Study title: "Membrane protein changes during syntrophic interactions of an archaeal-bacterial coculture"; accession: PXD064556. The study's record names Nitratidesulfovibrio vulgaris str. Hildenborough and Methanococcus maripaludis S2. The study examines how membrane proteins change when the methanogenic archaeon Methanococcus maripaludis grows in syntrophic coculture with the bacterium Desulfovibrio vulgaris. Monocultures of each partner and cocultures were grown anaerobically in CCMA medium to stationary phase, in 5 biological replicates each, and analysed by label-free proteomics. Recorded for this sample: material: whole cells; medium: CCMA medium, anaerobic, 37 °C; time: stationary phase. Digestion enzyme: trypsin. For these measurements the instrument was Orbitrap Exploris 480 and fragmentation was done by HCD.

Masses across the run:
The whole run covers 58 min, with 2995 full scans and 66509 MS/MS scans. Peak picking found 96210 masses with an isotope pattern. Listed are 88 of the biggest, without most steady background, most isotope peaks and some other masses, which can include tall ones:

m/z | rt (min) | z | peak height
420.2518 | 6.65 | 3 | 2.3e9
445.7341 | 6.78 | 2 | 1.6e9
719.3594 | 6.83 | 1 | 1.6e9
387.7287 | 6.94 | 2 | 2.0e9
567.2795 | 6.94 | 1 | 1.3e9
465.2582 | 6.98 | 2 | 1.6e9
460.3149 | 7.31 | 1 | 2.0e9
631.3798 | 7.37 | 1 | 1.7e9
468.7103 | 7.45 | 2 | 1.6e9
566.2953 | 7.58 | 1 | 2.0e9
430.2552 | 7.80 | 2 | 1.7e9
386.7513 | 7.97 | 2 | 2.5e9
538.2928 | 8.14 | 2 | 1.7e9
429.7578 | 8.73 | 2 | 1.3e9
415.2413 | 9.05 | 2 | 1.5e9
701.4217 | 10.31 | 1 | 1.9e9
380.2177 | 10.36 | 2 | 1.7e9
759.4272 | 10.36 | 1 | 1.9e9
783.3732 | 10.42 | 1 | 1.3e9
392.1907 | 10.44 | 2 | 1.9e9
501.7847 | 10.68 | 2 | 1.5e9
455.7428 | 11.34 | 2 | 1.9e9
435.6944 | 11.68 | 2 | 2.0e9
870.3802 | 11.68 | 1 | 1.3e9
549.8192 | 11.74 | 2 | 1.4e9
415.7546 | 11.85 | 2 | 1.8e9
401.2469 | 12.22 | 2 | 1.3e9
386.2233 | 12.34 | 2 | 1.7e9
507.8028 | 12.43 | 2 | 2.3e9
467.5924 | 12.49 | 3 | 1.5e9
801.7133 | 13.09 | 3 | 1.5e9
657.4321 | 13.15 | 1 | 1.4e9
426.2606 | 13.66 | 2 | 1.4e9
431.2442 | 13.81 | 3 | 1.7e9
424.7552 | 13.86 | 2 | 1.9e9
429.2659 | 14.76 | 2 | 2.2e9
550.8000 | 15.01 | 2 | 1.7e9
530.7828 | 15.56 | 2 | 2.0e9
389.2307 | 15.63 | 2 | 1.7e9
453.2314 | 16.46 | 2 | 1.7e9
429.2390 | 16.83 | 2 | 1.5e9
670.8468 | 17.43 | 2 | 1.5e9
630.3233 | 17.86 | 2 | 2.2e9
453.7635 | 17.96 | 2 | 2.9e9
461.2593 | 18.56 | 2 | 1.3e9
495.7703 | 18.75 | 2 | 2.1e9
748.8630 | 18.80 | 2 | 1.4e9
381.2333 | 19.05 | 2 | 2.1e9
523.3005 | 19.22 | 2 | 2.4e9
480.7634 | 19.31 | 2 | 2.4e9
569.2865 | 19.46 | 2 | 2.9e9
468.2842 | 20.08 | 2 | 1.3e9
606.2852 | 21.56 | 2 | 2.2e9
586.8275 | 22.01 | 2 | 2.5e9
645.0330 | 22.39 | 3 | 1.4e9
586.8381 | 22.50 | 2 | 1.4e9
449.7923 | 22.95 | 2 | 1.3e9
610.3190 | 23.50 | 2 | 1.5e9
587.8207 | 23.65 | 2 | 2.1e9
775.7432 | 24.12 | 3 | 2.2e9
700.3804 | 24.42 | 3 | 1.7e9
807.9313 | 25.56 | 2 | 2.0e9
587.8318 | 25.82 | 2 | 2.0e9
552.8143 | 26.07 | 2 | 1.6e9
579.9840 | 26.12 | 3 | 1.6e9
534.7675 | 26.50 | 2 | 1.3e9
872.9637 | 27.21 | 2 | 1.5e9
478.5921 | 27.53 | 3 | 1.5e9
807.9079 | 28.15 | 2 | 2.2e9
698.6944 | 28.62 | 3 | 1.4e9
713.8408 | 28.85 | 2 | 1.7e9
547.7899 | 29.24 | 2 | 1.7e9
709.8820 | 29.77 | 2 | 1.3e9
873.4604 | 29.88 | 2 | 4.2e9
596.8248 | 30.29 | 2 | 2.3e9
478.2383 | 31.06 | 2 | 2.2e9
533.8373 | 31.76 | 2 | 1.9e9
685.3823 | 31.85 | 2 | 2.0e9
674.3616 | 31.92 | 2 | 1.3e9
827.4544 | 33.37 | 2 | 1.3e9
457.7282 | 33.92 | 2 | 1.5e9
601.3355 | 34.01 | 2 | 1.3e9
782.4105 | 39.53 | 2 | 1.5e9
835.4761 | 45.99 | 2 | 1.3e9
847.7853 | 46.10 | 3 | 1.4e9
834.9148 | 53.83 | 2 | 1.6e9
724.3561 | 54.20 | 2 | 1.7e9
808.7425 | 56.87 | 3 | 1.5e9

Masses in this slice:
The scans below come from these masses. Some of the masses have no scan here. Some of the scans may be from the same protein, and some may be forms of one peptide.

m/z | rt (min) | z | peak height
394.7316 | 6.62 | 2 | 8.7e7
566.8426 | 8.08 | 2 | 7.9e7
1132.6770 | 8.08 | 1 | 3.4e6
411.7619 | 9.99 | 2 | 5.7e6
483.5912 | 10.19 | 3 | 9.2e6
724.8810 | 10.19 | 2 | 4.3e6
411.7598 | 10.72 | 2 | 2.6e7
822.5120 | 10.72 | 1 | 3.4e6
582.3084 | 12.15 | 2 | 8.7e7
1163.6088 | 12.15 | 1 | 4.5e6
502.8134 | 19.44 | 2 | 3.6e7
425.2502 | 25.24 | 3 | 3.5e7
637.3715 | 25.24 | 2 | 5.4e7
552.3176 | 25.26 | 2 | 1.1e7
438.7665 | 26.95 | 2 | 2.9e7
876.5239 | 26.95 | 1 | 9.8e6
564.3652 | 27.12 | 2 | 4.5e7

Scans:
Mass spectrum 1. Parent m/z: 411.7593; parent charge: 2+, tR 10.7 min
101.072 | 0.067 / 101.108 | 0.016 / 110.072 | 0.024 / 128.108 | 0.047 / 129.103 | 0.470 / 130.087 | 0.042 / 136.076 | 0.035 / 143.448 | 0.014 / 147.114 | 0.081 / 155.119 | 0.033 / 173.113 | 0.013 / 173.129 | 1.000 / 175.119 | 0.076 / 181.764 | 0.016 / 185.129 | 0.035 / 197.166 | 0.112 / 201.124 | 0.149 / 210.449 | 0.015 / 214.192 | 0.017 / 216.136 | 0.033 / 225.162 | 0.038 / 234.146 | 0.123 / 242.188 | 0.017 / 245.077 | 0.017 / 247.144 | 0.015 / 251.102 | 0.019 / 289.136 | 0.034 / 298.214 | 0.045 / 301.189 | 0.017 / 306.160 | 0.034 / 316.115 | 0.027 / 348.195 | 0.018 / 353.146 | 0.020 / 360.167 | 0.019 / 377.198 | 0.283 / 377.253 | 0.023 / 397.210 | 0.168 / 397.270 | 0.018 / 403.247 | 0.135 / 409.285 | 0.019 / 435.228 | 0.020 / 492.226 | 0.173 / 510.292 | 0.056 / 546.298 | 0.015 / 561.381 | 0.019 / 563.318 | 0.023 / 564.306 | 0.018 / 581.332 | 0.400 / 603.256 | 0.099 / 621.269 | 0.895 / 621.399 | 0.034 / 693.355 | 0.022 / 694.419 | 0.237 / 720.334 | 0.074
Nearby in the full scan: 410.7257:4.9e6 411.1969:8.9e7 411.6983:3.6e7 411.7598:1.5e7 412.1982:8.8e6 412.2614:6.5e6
Possible sequences:
  KIAIYSK: high
Peaks accounted for: 101.11 a1, 129.10 y1-H2O, 130.09 y1-NH3, 136.08 imm Y, 147.11 y1, 214.19 a2, 216.14 y2-H2O, 225.16 b2-NH3, 234.15 y2, 242.19 b2, 298.21 internal-IAI, 348.20 internal-AIY, 397.21 y3, 403.25 precursor-NH3²⁺, 409.29 b4-NH3, 435.23 internal-AIYS, 510.29 y4, 563.32 y5-H2O, 564.31 y5-NH3, 581.33 y5, 694.42 y6
Likely also present: TVEDAMR (2+, m/z 411.20): 175.12 y1, 201.12 b2, 306.16 y2, 377.20 y3, 492.23 y4, 621.27 y5, 720.33 y6

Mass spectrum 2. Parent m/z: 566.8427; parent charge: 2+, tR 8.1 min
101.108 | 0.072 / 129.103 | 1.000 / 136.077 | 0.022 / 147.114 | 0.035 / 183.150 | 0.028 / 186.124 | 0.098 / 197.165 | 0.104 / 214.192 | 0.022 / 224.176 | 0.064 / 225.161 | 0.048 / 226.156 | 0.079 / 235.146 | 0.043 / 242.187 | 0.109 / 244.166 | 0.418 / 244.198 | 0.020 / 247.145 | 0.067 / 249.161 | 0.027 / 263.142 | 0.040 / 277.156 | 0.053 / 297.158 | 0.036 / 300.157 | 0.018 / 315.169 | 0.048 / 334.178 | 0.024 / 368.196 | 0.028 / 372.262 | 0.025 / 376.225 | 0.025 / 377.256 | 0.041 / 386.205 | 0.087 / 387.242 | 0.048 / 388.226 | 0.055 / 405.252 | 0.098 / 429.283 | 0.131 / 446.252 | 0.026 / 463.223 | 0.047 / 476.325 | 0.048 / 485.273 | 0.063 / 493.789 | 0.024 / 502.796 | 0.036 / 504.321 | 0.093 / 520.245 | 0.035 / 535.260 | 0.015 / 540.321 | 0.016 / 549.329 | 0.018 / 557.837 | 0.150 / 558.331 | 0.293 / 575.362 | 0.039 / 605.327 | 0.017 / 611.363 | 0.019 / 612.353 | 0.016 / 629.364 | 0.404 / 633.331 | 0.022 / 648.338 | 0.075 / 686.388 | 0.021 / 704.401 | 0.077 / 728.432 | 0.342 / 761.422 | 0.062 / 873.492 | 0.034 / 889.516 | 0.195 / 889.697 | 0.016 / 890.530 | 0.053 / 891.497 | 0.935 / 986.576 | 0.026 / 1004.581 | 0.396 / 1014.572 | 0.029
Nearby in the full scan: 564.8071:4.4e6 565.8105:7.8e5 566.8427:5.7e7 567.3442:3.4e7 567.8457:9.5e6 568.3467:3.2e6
Possible sequences:
  KLYVAEGKPK: high
Peaks accounted for: 101.11 a1, 129.10 y1-H2O, 136.08 imm Y, 147.11 y1, 186.12 internal-GK, 214.19 a2, 224.18 b2-H2O, 225.16 b2-NH3, 226.16 y2-H2O, 235.15 internal-YV-CO, 242.19 b2, 244.17 y2, 249.16 internal-LY-CO, 263.14 internal-YV, 277.16 internal-LY, 297.16 internal-EGK-H2O, 300.16 internal-VAE, 315.17 internal-EGK, 334.18 internal-YVA, 372.26 y3, 376.23 internal-LYV, 377.26 a3, 386.21 internal-AEGK, 387.24 b3-H2O, 388.23 b3-NH3, 405.25 b3, 429.28 y4, 446.25 y8²⁺, 463.22 internal-YVAE, 476.33 a4, 485.27 b9-NH3²⁺, 493.79 b9²⁺, 502.80 y9²⁺, 504.32 b4, 540.32 y5-H2O, 557.84 precursor-H2O²⁺, 558.33 y5, 575.36 b5, 629.36 y6, 686.39 b6-H2O, 704.40 b6, 728.43 y7, 761.42 b7, 873.49 y8-H2O, 889.52 b8, 891.50 y8, 986.58 b9, 1004.58 y9

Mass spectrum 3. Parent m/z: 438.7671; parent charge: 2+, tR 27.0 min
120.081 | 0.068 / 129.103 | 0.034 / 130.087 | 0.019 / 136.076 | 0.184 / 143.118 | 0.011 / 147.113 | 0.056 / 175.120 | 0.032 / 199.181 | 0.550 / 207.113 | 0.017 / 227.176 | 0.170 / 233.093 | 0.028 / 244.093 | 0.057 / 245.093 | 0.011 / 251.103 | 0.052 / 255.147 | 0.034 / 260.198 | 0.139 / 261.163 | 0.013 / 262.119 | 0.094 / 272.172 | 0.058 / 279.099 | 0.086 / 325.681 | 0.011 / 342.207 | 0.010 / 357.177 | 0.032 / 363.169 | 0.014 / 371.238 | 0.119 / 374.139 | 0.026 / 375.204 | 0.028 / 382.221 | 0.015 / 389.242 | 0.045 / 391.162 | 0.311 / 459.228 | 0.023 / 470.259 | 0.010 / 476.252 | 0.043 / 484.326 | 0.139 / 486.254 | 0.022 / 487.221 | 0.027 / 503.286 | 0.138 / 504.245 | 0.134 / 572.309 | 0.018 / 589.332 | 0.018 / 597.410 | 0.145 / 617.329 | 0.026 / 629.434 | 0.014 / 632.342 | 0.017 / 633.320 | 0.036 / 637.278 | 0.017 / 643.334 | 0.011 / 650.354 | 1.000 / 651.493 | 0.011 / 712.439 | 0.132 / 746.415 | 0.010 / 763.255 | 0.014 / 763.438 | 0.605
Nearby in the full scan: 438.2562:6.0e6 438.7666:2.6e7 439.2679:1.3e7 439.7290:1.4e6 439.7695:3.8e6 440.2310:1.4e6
Possible sequences:
  ILFNEIK: high
Peaks accounted for: 120.08 imm F, 129.10 y1-H2O, 130.09 y1-NH3, 147.11 y1, 199.18 a2, 227.18 b2, 244.09 internal-NE, 260.20 y2, 261.16 internal-LF, 262.12 internal-FN, 325.68 y5²⁺, 357.18 internal-NEI, 375.20 internal-LFN, 382.22 y6²⁺, 389.24 y3, 391.16 internal-FNE, 486.25 y4-NH3, 503.29 y4, 504.25 internal-LFNE, 617.33 b5, 632.34 y5-H2O, 650.35 y5, 746.42 y6-NH3, 763.44 y6

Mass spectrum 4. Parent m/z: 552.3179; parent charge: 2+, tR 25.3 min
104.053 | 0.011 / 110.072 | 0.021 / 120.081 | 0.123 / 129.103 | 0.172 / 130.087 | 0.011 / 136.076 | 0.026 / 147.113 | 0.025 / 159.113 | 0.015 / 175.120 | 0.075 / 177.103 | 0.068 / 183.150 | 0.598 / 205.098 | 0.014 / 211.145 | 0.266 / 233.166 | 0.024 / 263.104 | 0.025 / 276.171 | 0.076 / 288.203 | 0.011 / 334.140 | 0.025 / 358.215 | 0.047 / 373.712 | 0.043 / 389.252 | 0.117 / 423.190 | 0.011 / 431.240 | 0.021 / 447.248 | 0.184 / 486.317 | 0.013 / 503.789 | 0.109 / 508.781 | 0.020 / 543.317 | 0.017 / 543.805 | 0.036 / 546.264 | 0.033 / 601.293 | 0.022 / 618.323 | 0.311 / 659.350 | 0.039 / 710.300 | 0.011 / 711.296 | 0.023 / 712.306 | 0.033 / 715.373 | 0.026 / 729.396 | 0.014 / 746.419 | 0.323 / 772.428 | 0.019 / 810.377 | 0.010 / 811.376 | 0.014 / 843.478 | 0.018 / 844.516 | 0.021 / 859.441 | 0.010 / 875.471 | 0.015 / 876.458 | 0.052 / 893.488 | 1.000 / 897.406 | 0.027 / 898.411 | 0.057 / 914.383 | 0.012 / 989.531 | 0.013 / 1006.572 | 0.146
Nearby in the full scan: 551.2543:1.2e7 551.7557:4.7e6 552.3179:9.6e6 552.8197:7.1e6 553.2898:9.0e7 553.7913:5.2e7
Possible sequences:
  PIFKNDTLR: high
Peaks accounted for: 120.08 imm F, 175.12 y1, 183.15 a2, 211.15 b2, 276.17 internal-FK, 288.20 y2, 358.22 b3, 373.71 y6²⁺, 389.25 y3, 447.25 y7²⁺, 503.79 y8²⁺, 543.81 precursor-NH3²⁺, 601.29 y5-NH3, 618.32 y5, 715.37 b6, 729.40 y6-NH3, 746.42 y6, 875.47 y7-H2O, 876.46 y7-NH3, 893.49 y7, 1006.57 y8

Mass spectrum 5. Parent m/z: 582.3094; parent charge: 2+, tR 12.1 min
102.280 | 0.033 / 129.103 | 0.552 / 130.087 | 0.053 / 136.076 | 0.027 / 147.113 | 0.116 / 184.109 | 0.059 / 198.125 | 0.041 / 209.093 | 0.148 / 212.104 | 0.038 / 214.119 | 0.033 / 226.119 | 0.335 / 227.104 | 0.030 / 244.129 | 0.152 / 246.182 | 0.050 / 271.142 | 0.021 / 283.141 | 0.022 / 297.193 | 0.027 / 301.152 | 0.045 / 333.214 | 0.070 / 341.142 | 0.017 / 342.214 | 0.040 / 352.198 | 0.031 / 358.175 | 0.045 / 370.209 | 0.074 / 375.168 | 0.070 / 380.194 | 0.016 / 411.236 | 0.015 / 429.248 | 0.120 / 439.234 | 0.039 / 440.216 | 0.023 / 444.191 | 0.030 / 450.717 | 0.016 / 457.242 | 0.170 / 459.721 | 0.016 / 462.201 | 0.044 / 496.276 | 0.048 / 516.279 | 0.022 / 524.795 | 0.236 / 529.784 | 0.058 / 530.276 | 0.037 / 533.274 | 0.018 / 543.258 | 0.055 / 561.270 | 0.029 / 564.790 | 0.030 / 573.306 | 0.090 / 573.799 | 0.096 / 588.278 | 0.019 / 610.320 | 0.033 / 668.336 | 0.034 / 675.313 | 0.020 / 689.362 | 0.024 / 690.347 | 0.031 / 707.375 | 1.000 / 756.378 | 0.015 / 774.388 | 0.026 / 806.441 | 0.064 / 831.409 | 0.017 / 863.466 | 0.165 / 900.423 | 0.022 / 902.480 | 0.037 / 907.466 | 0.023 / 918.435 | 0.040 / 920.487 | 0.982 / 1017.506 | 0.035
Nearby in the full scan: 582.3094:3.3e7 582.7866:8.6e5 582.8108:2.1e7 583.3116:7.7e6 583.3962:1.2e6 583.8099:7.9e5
Possible sequences:
  DKGGVPNYSVK: high
Peaks accounted for: 129.10 y1-H2O, 130.09 y1-NH3, 136.08 imm Y, 147.11 y1, 184.11 internal-PN-CO, 212.10 internal-PN, 214.12 internal-GGV, 226.12 b2-H2O, 227.10 b2-NH3, 244.13 b2, 246.18 y2, 283.14 b3-H2O, 301.15 b3, 333.21 y3, 342.21 internal-KGGV, 358.18 b4, 375.17 internal-PNY, 429.25 a5, 439.23 b5-H2O, 440.22 b5-NH3, 450.72 b9-H2O²⁺, 457.24 b5, 459.72 b9²⁺, 462.20 internal-PNYS, 496.28 y4, 516.28 y10-NH3²⁺, 524.80 y10²⁺, 561.27 internal-PNYSV, 573.31 precursor-H2O²⁺, 573.80 precursor-NH3²⁺, 610.32 y5, 668.34 b7, 689.36 y6-H2O, 690.35 y6-NH3, 707.38 y6, 806.44 y7, 831.41 b8, 863.47 y8, 900.42 b9-H2O, 902.48 y9-H2O, 918.44 b9, 920.49 y9, 1017.51 b10

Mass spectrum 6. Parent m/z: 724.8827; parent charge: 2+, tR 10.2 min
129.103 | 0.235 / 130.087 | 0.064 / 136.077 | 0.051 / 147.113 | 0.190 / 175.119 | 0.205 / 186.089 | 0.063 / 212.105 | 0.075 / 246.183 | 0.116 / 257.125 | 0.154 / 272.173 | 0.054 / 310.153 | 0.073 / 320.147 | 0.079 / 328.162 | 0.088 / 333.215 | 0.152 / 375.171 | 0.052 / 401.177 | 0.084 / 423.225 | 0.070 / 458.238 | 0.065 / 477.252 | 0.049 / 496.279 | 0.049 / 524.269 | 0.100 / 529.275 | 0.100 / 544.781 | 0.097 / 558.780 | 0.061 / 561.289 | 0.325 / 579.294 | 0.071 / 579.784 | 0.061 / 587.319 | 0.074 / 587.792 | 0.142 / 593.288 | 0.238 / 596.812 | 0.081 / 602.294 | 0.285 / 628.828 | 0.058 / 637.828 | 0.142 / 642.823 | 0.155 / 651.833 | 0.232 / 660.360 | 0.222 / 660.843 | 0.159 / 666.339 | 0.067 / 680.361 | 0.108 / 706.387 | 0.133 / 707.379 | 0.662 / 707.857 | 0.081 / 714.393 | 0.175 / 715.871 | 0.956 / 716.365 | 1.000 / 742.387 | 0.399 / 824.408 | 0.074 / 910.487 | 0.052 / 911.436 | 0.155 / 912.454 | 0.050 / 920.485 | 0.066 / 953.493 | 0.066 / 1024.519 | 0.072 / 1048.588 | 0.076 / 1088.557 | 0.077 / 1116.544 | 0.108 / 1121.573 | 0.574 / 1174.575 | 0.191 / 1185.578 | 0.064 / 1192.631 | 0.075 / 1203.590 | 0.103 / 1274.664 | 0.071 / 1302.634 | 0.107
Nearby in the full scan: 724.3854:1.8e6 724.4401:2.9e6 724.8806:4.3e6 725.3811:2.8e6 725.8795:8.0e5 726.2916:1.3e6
Against scan 5, the neutral mass is about 285.15 Da heavier. Shared peaks include scan 5's y1, y2, y3, y4, y6 and y9. Moved by the same mass: scan 5's b2 to 529.28 (b4 here), b5 to 742.39 (b7 here), b7 to 953.49 (b9 here), b8 to 1116.54 (b10 here), b9 to 1203.59 (b11 here).
Possible sequences:
  ERDKGGVPNYSVK: high
Peaks accounted for: 129.10 y1-H2O, 130.09 y1-NH3, 136.08 imm Y, 147.11 y1, 212.11 internal-PN, 246.18 y2, 333.22 y3, 375.17 internal-PNY, 401.18 b3, 423.23 y8-H2O²⁺, 477.25 b9²⁺, 496.28 y4, 529.28 b4, 558.78 b10²⁺, 593.29 y5-NH3, 602.29 b11²⁺, 642.82 b12-H2O²⁺, 651.83 b12²⁺, 660.36 y12²⁺, 707.38 y6, 714.39 a7, 715.87 precursor-H2O²⁺, 716.37 precursor-NH3²⁺, 742.39 b7, 920.49 y9, 953.49 b9, 1048.59 y10, 1088.56 a10, 1116.54 b10, 1185.58 b11-H2O, 1203.59 b11, 1302.63 b12

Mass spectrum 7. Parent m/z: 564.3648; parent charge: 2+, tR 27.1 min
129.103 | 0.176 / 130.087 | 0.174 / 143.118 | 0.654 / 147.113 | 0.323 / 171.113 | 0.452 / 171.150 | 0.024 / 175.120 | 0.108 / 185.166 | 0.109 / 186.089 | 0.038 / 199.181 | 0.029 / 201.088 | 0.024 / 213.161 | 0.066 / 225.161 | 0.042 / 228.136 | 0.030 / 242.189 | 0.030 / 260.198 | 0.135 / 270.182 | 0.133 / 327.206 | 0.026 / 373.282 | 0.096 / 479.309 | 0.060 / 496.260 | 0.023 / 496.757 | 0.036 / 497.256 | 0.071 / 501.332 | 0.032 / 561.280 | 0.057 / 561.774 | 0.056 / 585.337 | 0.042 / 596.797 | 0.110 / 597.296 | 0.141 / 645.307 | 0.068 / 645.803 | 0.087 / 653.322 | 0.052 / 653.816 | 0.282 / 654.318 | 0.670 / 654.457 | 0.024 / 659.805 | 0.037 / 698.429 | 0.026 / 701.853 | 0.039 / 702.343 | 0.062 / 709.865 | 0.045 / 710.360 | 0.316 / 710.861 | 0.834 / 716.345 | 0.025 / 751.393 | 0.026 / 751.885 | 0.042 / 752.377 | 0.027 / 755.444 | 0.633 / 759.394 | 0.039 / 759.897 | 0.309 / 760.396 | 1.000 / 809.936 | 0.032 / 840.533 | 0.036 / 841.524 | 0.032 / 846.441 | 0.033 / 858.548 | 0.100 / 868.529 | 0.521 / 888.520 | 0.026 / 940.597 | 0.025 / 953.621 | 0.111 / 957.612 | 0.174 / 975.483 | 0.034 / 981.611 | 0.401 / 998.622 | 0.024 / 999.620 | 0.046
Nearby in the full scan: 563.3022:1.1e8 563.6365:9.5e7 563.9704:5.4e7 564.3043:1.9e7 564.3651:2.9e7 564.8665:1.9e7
Possible sequences:
  GIVTRLDILK: high
Peaks accounted for: 129.10 y1-H2O, 130.09 y1-NH3, 143.12 a2, 147.11 y1, 171.11 b2, 185.17 internal-IV-CO, 213.16 internal-IV, 242.19 a3, 260.20 y2, 270.18 b3, 373.28 y3, 479.31 y8²⁺, 755.44 b7, 840.53 y7-H2O, 841.52 y7-NH3, 858.55 y7, 868.53 b8, 953.62 a9, 957.61 y8, 981.61 b9

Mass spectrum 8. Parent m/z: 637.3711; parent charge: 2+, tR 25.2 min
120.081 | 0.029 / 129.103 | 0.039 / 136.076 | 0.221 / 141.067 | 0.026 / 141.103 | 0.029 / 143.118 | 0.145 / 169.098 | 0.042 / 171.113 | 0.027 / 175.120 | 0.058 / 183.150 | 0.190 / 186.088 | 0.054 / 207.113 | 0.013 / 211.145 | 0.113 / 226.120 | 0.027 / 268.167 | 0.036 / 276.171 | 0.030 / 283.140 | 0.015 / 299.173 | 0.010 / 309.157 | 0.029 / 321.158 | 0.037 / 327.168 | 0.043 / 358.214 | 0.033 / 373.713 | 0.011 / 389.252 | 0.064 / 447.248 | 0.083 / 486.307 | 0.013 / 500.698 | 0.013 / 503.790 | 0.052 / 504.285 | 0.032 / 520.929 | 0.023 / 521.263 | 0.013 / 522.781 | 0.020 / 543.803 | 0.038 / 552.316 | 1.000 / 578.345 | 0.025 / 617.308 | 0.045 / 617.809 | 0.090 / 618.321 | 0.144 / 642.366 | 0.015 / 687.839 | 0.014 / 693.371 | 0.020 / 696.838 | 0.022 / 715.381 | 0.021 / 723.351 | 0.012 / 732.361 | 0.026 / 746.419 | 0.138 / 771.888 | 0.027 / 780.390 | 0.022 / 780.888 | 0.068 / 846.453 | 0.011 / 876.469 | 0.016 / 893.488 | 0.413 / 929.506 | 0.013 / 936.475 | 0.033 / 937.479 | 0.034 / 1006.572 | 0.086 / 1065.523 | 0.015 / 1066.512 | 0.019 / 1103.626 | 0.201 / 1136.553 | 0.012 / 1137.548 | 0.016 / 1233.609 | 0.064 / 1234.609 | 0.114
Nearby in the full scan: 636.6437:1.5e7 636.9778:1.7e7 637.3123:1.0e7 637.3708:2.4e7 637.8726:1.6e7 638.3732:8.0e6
Relative to scan 4, this peptide measures about 170.11 Da heavier. The two peak together, so the shorter may have broken off the longer in the ion source. The peaks in common include that scan's y3, y5, y6, y6²⁺, y7, y7²⁺, y8 and y8²⁺.
Possible sequences:
  GIPIFKNDTLR: high
Peaks accounted for: 120.08 imm F, 143.12 a2, 171.11 b2, 175.12 y1, 183.15 internal-IP-CO, 211.15 internal-IP, 268.17 b3, 276.17 internal-FK, 358.21 internal-PIF, 373.71 y6²⁺, 389.25 y3, 447.25 y7²⁺, 486.31 internal-PIFK, 503.79 y8²⁺, 504.29 y4, 543.80 y9-NH3²⁺, 552.32 y9²⁺, 618.32 y5, 715.38 internal-PIFKND, 746.42 y6, 876.47 y7-NH3, 893.49 y7, 1006.57 y8, 1103.63 y9
Likely also present: GGAYPAGTPAEGWDFQKR (3+, m/z 636.64): 186.09 b3, 578.35 y4, 693.37 y5, 936.48 y7, 1065.52 y8, 1136.55 y9, 1233.61 y10

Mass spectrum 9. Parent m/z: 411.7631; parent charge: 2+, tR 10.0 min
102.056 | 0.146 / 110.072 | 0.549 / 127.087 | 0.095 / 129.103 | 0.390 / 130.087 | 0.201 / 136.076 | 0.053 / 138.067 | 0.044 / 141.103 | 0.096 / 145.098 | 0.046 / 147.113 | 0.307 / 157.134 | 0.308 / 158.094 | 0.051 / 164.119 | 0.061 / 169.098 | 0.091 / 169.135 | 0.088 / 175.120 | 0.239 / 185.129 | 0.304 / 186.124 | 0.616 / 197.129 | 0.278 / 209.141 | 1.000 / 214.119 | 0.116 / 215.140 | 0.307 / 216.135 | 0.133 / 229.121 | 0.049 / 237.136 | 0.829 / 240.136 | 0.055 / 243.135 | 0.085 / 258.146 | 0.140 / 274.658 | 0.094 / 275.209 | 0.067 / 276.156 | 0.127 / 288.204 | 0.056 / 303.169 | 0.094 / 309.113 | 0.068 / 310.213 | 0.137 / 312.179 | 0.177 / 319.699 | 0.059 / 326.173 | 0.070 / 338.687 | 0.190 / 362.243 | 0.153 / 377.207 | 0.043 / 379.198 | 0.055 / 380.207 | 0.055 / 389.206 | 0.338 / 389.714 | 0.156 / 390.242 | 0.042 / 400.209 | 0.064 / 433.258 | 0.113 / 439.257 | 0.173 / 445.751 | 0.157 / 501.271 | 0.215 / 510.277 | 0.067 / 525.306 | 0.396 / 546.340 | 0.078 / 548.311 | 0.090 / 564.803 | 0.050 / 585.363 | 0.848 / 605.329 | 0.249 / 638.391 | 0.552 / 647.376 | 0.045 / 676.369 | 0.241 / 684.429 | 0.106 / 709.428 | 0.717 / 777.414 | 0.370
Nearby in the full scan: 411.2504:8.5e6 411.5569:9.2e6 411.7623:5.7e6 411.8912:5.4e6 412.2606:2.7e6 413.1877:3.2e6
Possible sequences:
  IAIYSKK: fairly high
Peaks accounted for: 129.10 y1-H2O, 130.09 y1-NH3, 136.08 imm Y, 147.11 y1, 157.13 a2, 185.13 b2, 275.21 y2, 319.70 y5²⁺, 362.24 y3, 379.20 internal-YSK, 525.31 y4, 548.31 b5, 638.39 y5, 709.43 y6
Likely also present: HVPVIEK (2+, m/z 411.25): 237.14 b2, 276.16 y2, 433.26 b4, 546.34 b5, 585.36 y5, 684.43 y6

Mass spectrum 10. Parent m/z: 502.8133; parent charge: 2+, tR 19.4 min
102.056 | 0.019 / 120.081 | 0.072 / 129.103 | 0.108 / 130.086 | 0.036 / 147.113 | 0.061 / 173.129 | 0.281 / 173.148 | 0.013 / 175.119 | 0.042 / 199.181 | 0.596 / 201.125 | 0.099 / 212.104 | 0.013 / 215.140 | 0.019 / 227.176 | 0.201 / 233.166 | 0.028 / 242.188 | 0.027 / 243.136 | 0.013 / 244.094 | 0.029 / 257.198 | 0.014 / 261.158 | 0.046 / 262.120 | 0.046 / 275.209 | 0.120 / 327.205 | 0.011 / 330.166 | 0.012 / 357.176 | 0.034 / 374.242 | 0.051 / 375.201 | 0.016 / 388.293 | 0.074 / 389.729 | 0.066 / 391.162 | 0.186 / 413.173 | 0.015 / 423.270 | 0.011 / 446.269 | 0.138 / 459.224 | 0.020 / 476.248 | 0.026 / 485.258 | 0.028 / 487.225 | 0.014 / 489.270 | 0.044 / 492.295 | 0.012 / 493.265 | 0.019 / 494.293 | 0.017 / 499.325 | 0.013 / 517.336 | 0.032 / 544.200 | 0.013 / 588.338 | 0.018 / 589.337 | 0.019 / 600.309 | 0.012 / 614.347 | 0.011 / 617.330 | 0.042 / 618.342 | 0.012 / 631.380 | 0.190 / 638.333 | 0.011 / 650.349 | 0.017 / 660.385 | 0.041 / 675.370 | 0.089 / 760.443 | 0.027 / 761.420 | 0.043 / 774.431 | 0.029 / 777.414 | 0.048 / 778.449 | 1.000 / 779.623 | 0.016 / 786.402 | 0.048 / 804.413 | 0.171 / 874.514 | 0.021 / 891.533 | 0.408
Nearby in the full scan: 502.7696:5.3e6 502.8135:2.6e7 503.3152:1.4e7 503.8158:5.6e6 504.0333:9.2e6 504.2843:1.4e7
Compared with scan 3, this peptide measures about 128.09 Da heavier. Shared peaks include scan 3's b2, b5 and y1. Moved by the same mass, divided by the ion's charge: that scan's y2 to 388.29 (y3 here), y3 to 517.34 (y4 here), y4 to 631.38 (y5 here), y5 to 778.45 (y6 here), y5²⁺ to 389.73 (y6²⁺ here).
Possible sequences:
  ILFNEIKK: high
Peaks accounted for: 102.06 imm E, 120.08 imm F, 129.10 y1-H2O, 130.09 y1-NH3, 147.11 y1, 199.18 a2, 215.14 internal-EI-CO, 227.18 b2, 242.19 internal-IK, 243.14 internal-EI, 244.09 internal-NE, 257.20 y2-H2O, 262.12 internal-FN, 275.21 y2, 357.18 internal-NEI, 374.24 b3, 375.20 internal-LFN, 388.29 y3, 389.73 y6²⁺, 391.16 internal-FNE, 446.27 y7²⁺, 499.33 y4-H2O, 517.34 y4, 589.34 a5, 600.31 b5-NH3, 614.35 y5-NH3, 617.33 b5, 631.38 y5, 760.44 y6-H2O, 761.42 y6-NH3, 778.45 y6, 891.53 y7
Likely also present: SLESVDLGGK (2+, m/z 502.77): 201.13 b2, 261.16 y3, 330.17 b3, 489.27 y5, 588.34 y6, 675.37 y7, 804.41 y8

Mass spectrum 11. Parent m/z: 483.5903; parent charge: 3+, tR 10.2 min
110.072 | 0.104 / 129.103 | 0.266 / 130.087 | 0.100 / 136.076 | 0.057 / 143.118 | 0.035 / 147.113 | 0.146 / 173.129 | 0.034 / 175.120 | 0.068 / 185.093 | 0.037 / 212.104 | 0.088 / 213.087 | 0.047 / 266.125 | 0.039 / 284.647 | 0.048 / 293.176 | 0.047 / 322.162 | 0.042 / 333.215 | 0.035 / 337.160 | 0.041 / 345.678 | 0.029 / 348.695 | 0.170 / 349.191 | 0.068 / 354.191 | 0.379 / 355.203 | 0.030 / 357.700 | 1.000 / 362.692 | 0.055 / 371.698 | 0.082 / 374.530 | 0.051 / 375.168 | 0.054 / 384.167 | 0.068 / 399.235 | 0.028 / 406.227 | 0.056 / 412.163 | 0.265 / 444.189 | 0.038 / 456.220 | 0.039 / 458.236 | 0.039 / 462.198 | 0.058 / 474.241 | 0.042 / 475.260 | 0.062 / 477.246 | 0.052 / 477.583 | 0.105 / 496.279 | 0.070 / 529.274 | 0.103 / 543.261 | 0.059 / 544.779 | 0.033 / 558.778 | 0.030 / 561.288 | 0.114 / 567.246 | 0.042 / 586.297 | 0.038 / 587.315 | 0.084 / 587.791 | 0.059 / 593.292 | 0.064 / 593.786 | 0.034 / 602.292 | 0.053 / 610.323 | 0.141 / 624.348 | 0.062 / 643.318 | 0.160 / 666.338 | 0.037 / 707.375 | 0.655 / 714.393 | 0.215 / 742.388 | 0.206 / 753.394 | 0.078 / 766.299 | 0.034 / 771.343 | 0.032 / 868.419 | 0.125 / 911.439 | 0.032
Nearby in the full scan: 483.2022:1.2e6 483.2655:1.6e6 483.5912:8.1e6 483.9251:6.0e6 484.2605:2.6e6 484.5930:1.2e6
The same neutral mass as scan 6, in a different charge state and at about the same time. The peaks in common include that scan's b7, b9²⁺, b10²⁺, b11²⁺, y1, y3, y4 and y6.
Possible sequences:
  ERDKGGVPNYSVK: high
Peaks accounted for: 129.10 y1-H2O, 130.09 y1-NH3, 136.08 imm Y, 147.11 y1, 212.10 internal-PN, 284.65 b5-H2O²⁺, 322.16 b6²⁺, 333.22 y3, 345.68 y6-NH3²⁺, 354.19 y6²⁺, 362.69 b7-H2O²⁺, 371.70 b7²⁺, 375.17 internal-PNY, 462.20 internal-PNYS, 477.25 b9²⁺, 477.58 precursor-H2O³⁺, 496.28 y4, 529.27 b4, 558.78 b10²⁺, 586.30 b5, 593.29 y5-NH3, 593.79 b11-NH3²⁺, 602.29 b11²⁺, 610.32 y5, 643.32 b6, 707.38 y6, 714.39 a7, 742.39 b7

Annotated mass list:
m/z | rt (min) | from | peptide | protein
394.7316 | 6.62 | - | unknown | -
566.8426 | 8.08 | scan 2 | KLYVAEGKPK | CBS domain-containing protein (Q6LYH5)
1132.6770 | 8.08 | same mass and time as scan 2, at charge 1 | KLYVAEGKPK | CBS domain-containing protein (Q6LYH5)
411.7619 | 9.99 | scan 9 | IAIYSKK | CBS domain-containing protein (Q6LYH5)
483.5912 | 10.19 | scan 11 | ERDKGGVPNYSVK | CBS domain-containing protein (Q6LYH5)
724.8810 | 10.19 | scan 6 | ERDKGGVPNYSVK | CBS domain-containing protein (Q6LYH5)
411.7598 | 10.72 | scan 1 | KIAIYSK | CBS domain-containing protein (Q6LYH5)
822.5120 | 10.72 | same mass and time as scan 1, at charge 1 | KIAIYSK | CBS domain-containing protein (Q6LYH5)
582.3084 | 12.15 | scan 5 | DKGGVPNYSVK | CBS domain-containing protein (Q6LYH5)
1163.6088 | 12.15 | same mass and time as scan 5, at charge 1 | DKGGVPNYSVK | CBS domain-containing protein (Q6LYH5)
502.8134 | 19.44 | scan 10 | ILFNEIKK | CBS domain-containing protein (Q6LYH5)
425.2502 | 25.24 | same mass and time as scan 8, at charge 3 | GIPIFKNDTLR | CBS domain-containing protein (Q6LYH5)
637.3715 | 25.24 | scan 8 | GIPIFKNDTLR | CBS domain-containing protein (Q6LYH5)
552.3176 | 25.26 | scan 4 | PIFKNDTLR | CBS domain-containing protein (Q6LYH5)
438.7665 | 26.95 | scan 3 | ILFNEIK | CBS domain-containing protein (Q6LYH5)
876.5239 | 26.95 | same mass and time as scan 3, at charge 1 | ILFNEIK | CBS domain-containing protein (Q6LYH5)
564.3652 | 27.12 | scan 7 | GIVTRLDILK | CBS domain-containing protein (Q6LYH5)

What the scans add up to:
- Scans 1, 2, 3, 4, 5, 6, 7, 8, 9, 10 and 11: 10 peptides of CBS domain-containing protein (MMP1016, Q6LYH5, Methanococcus maripaludis). These scans cover residues 236-256, 286-300, 311-323 and 331-340 of its 413 residues.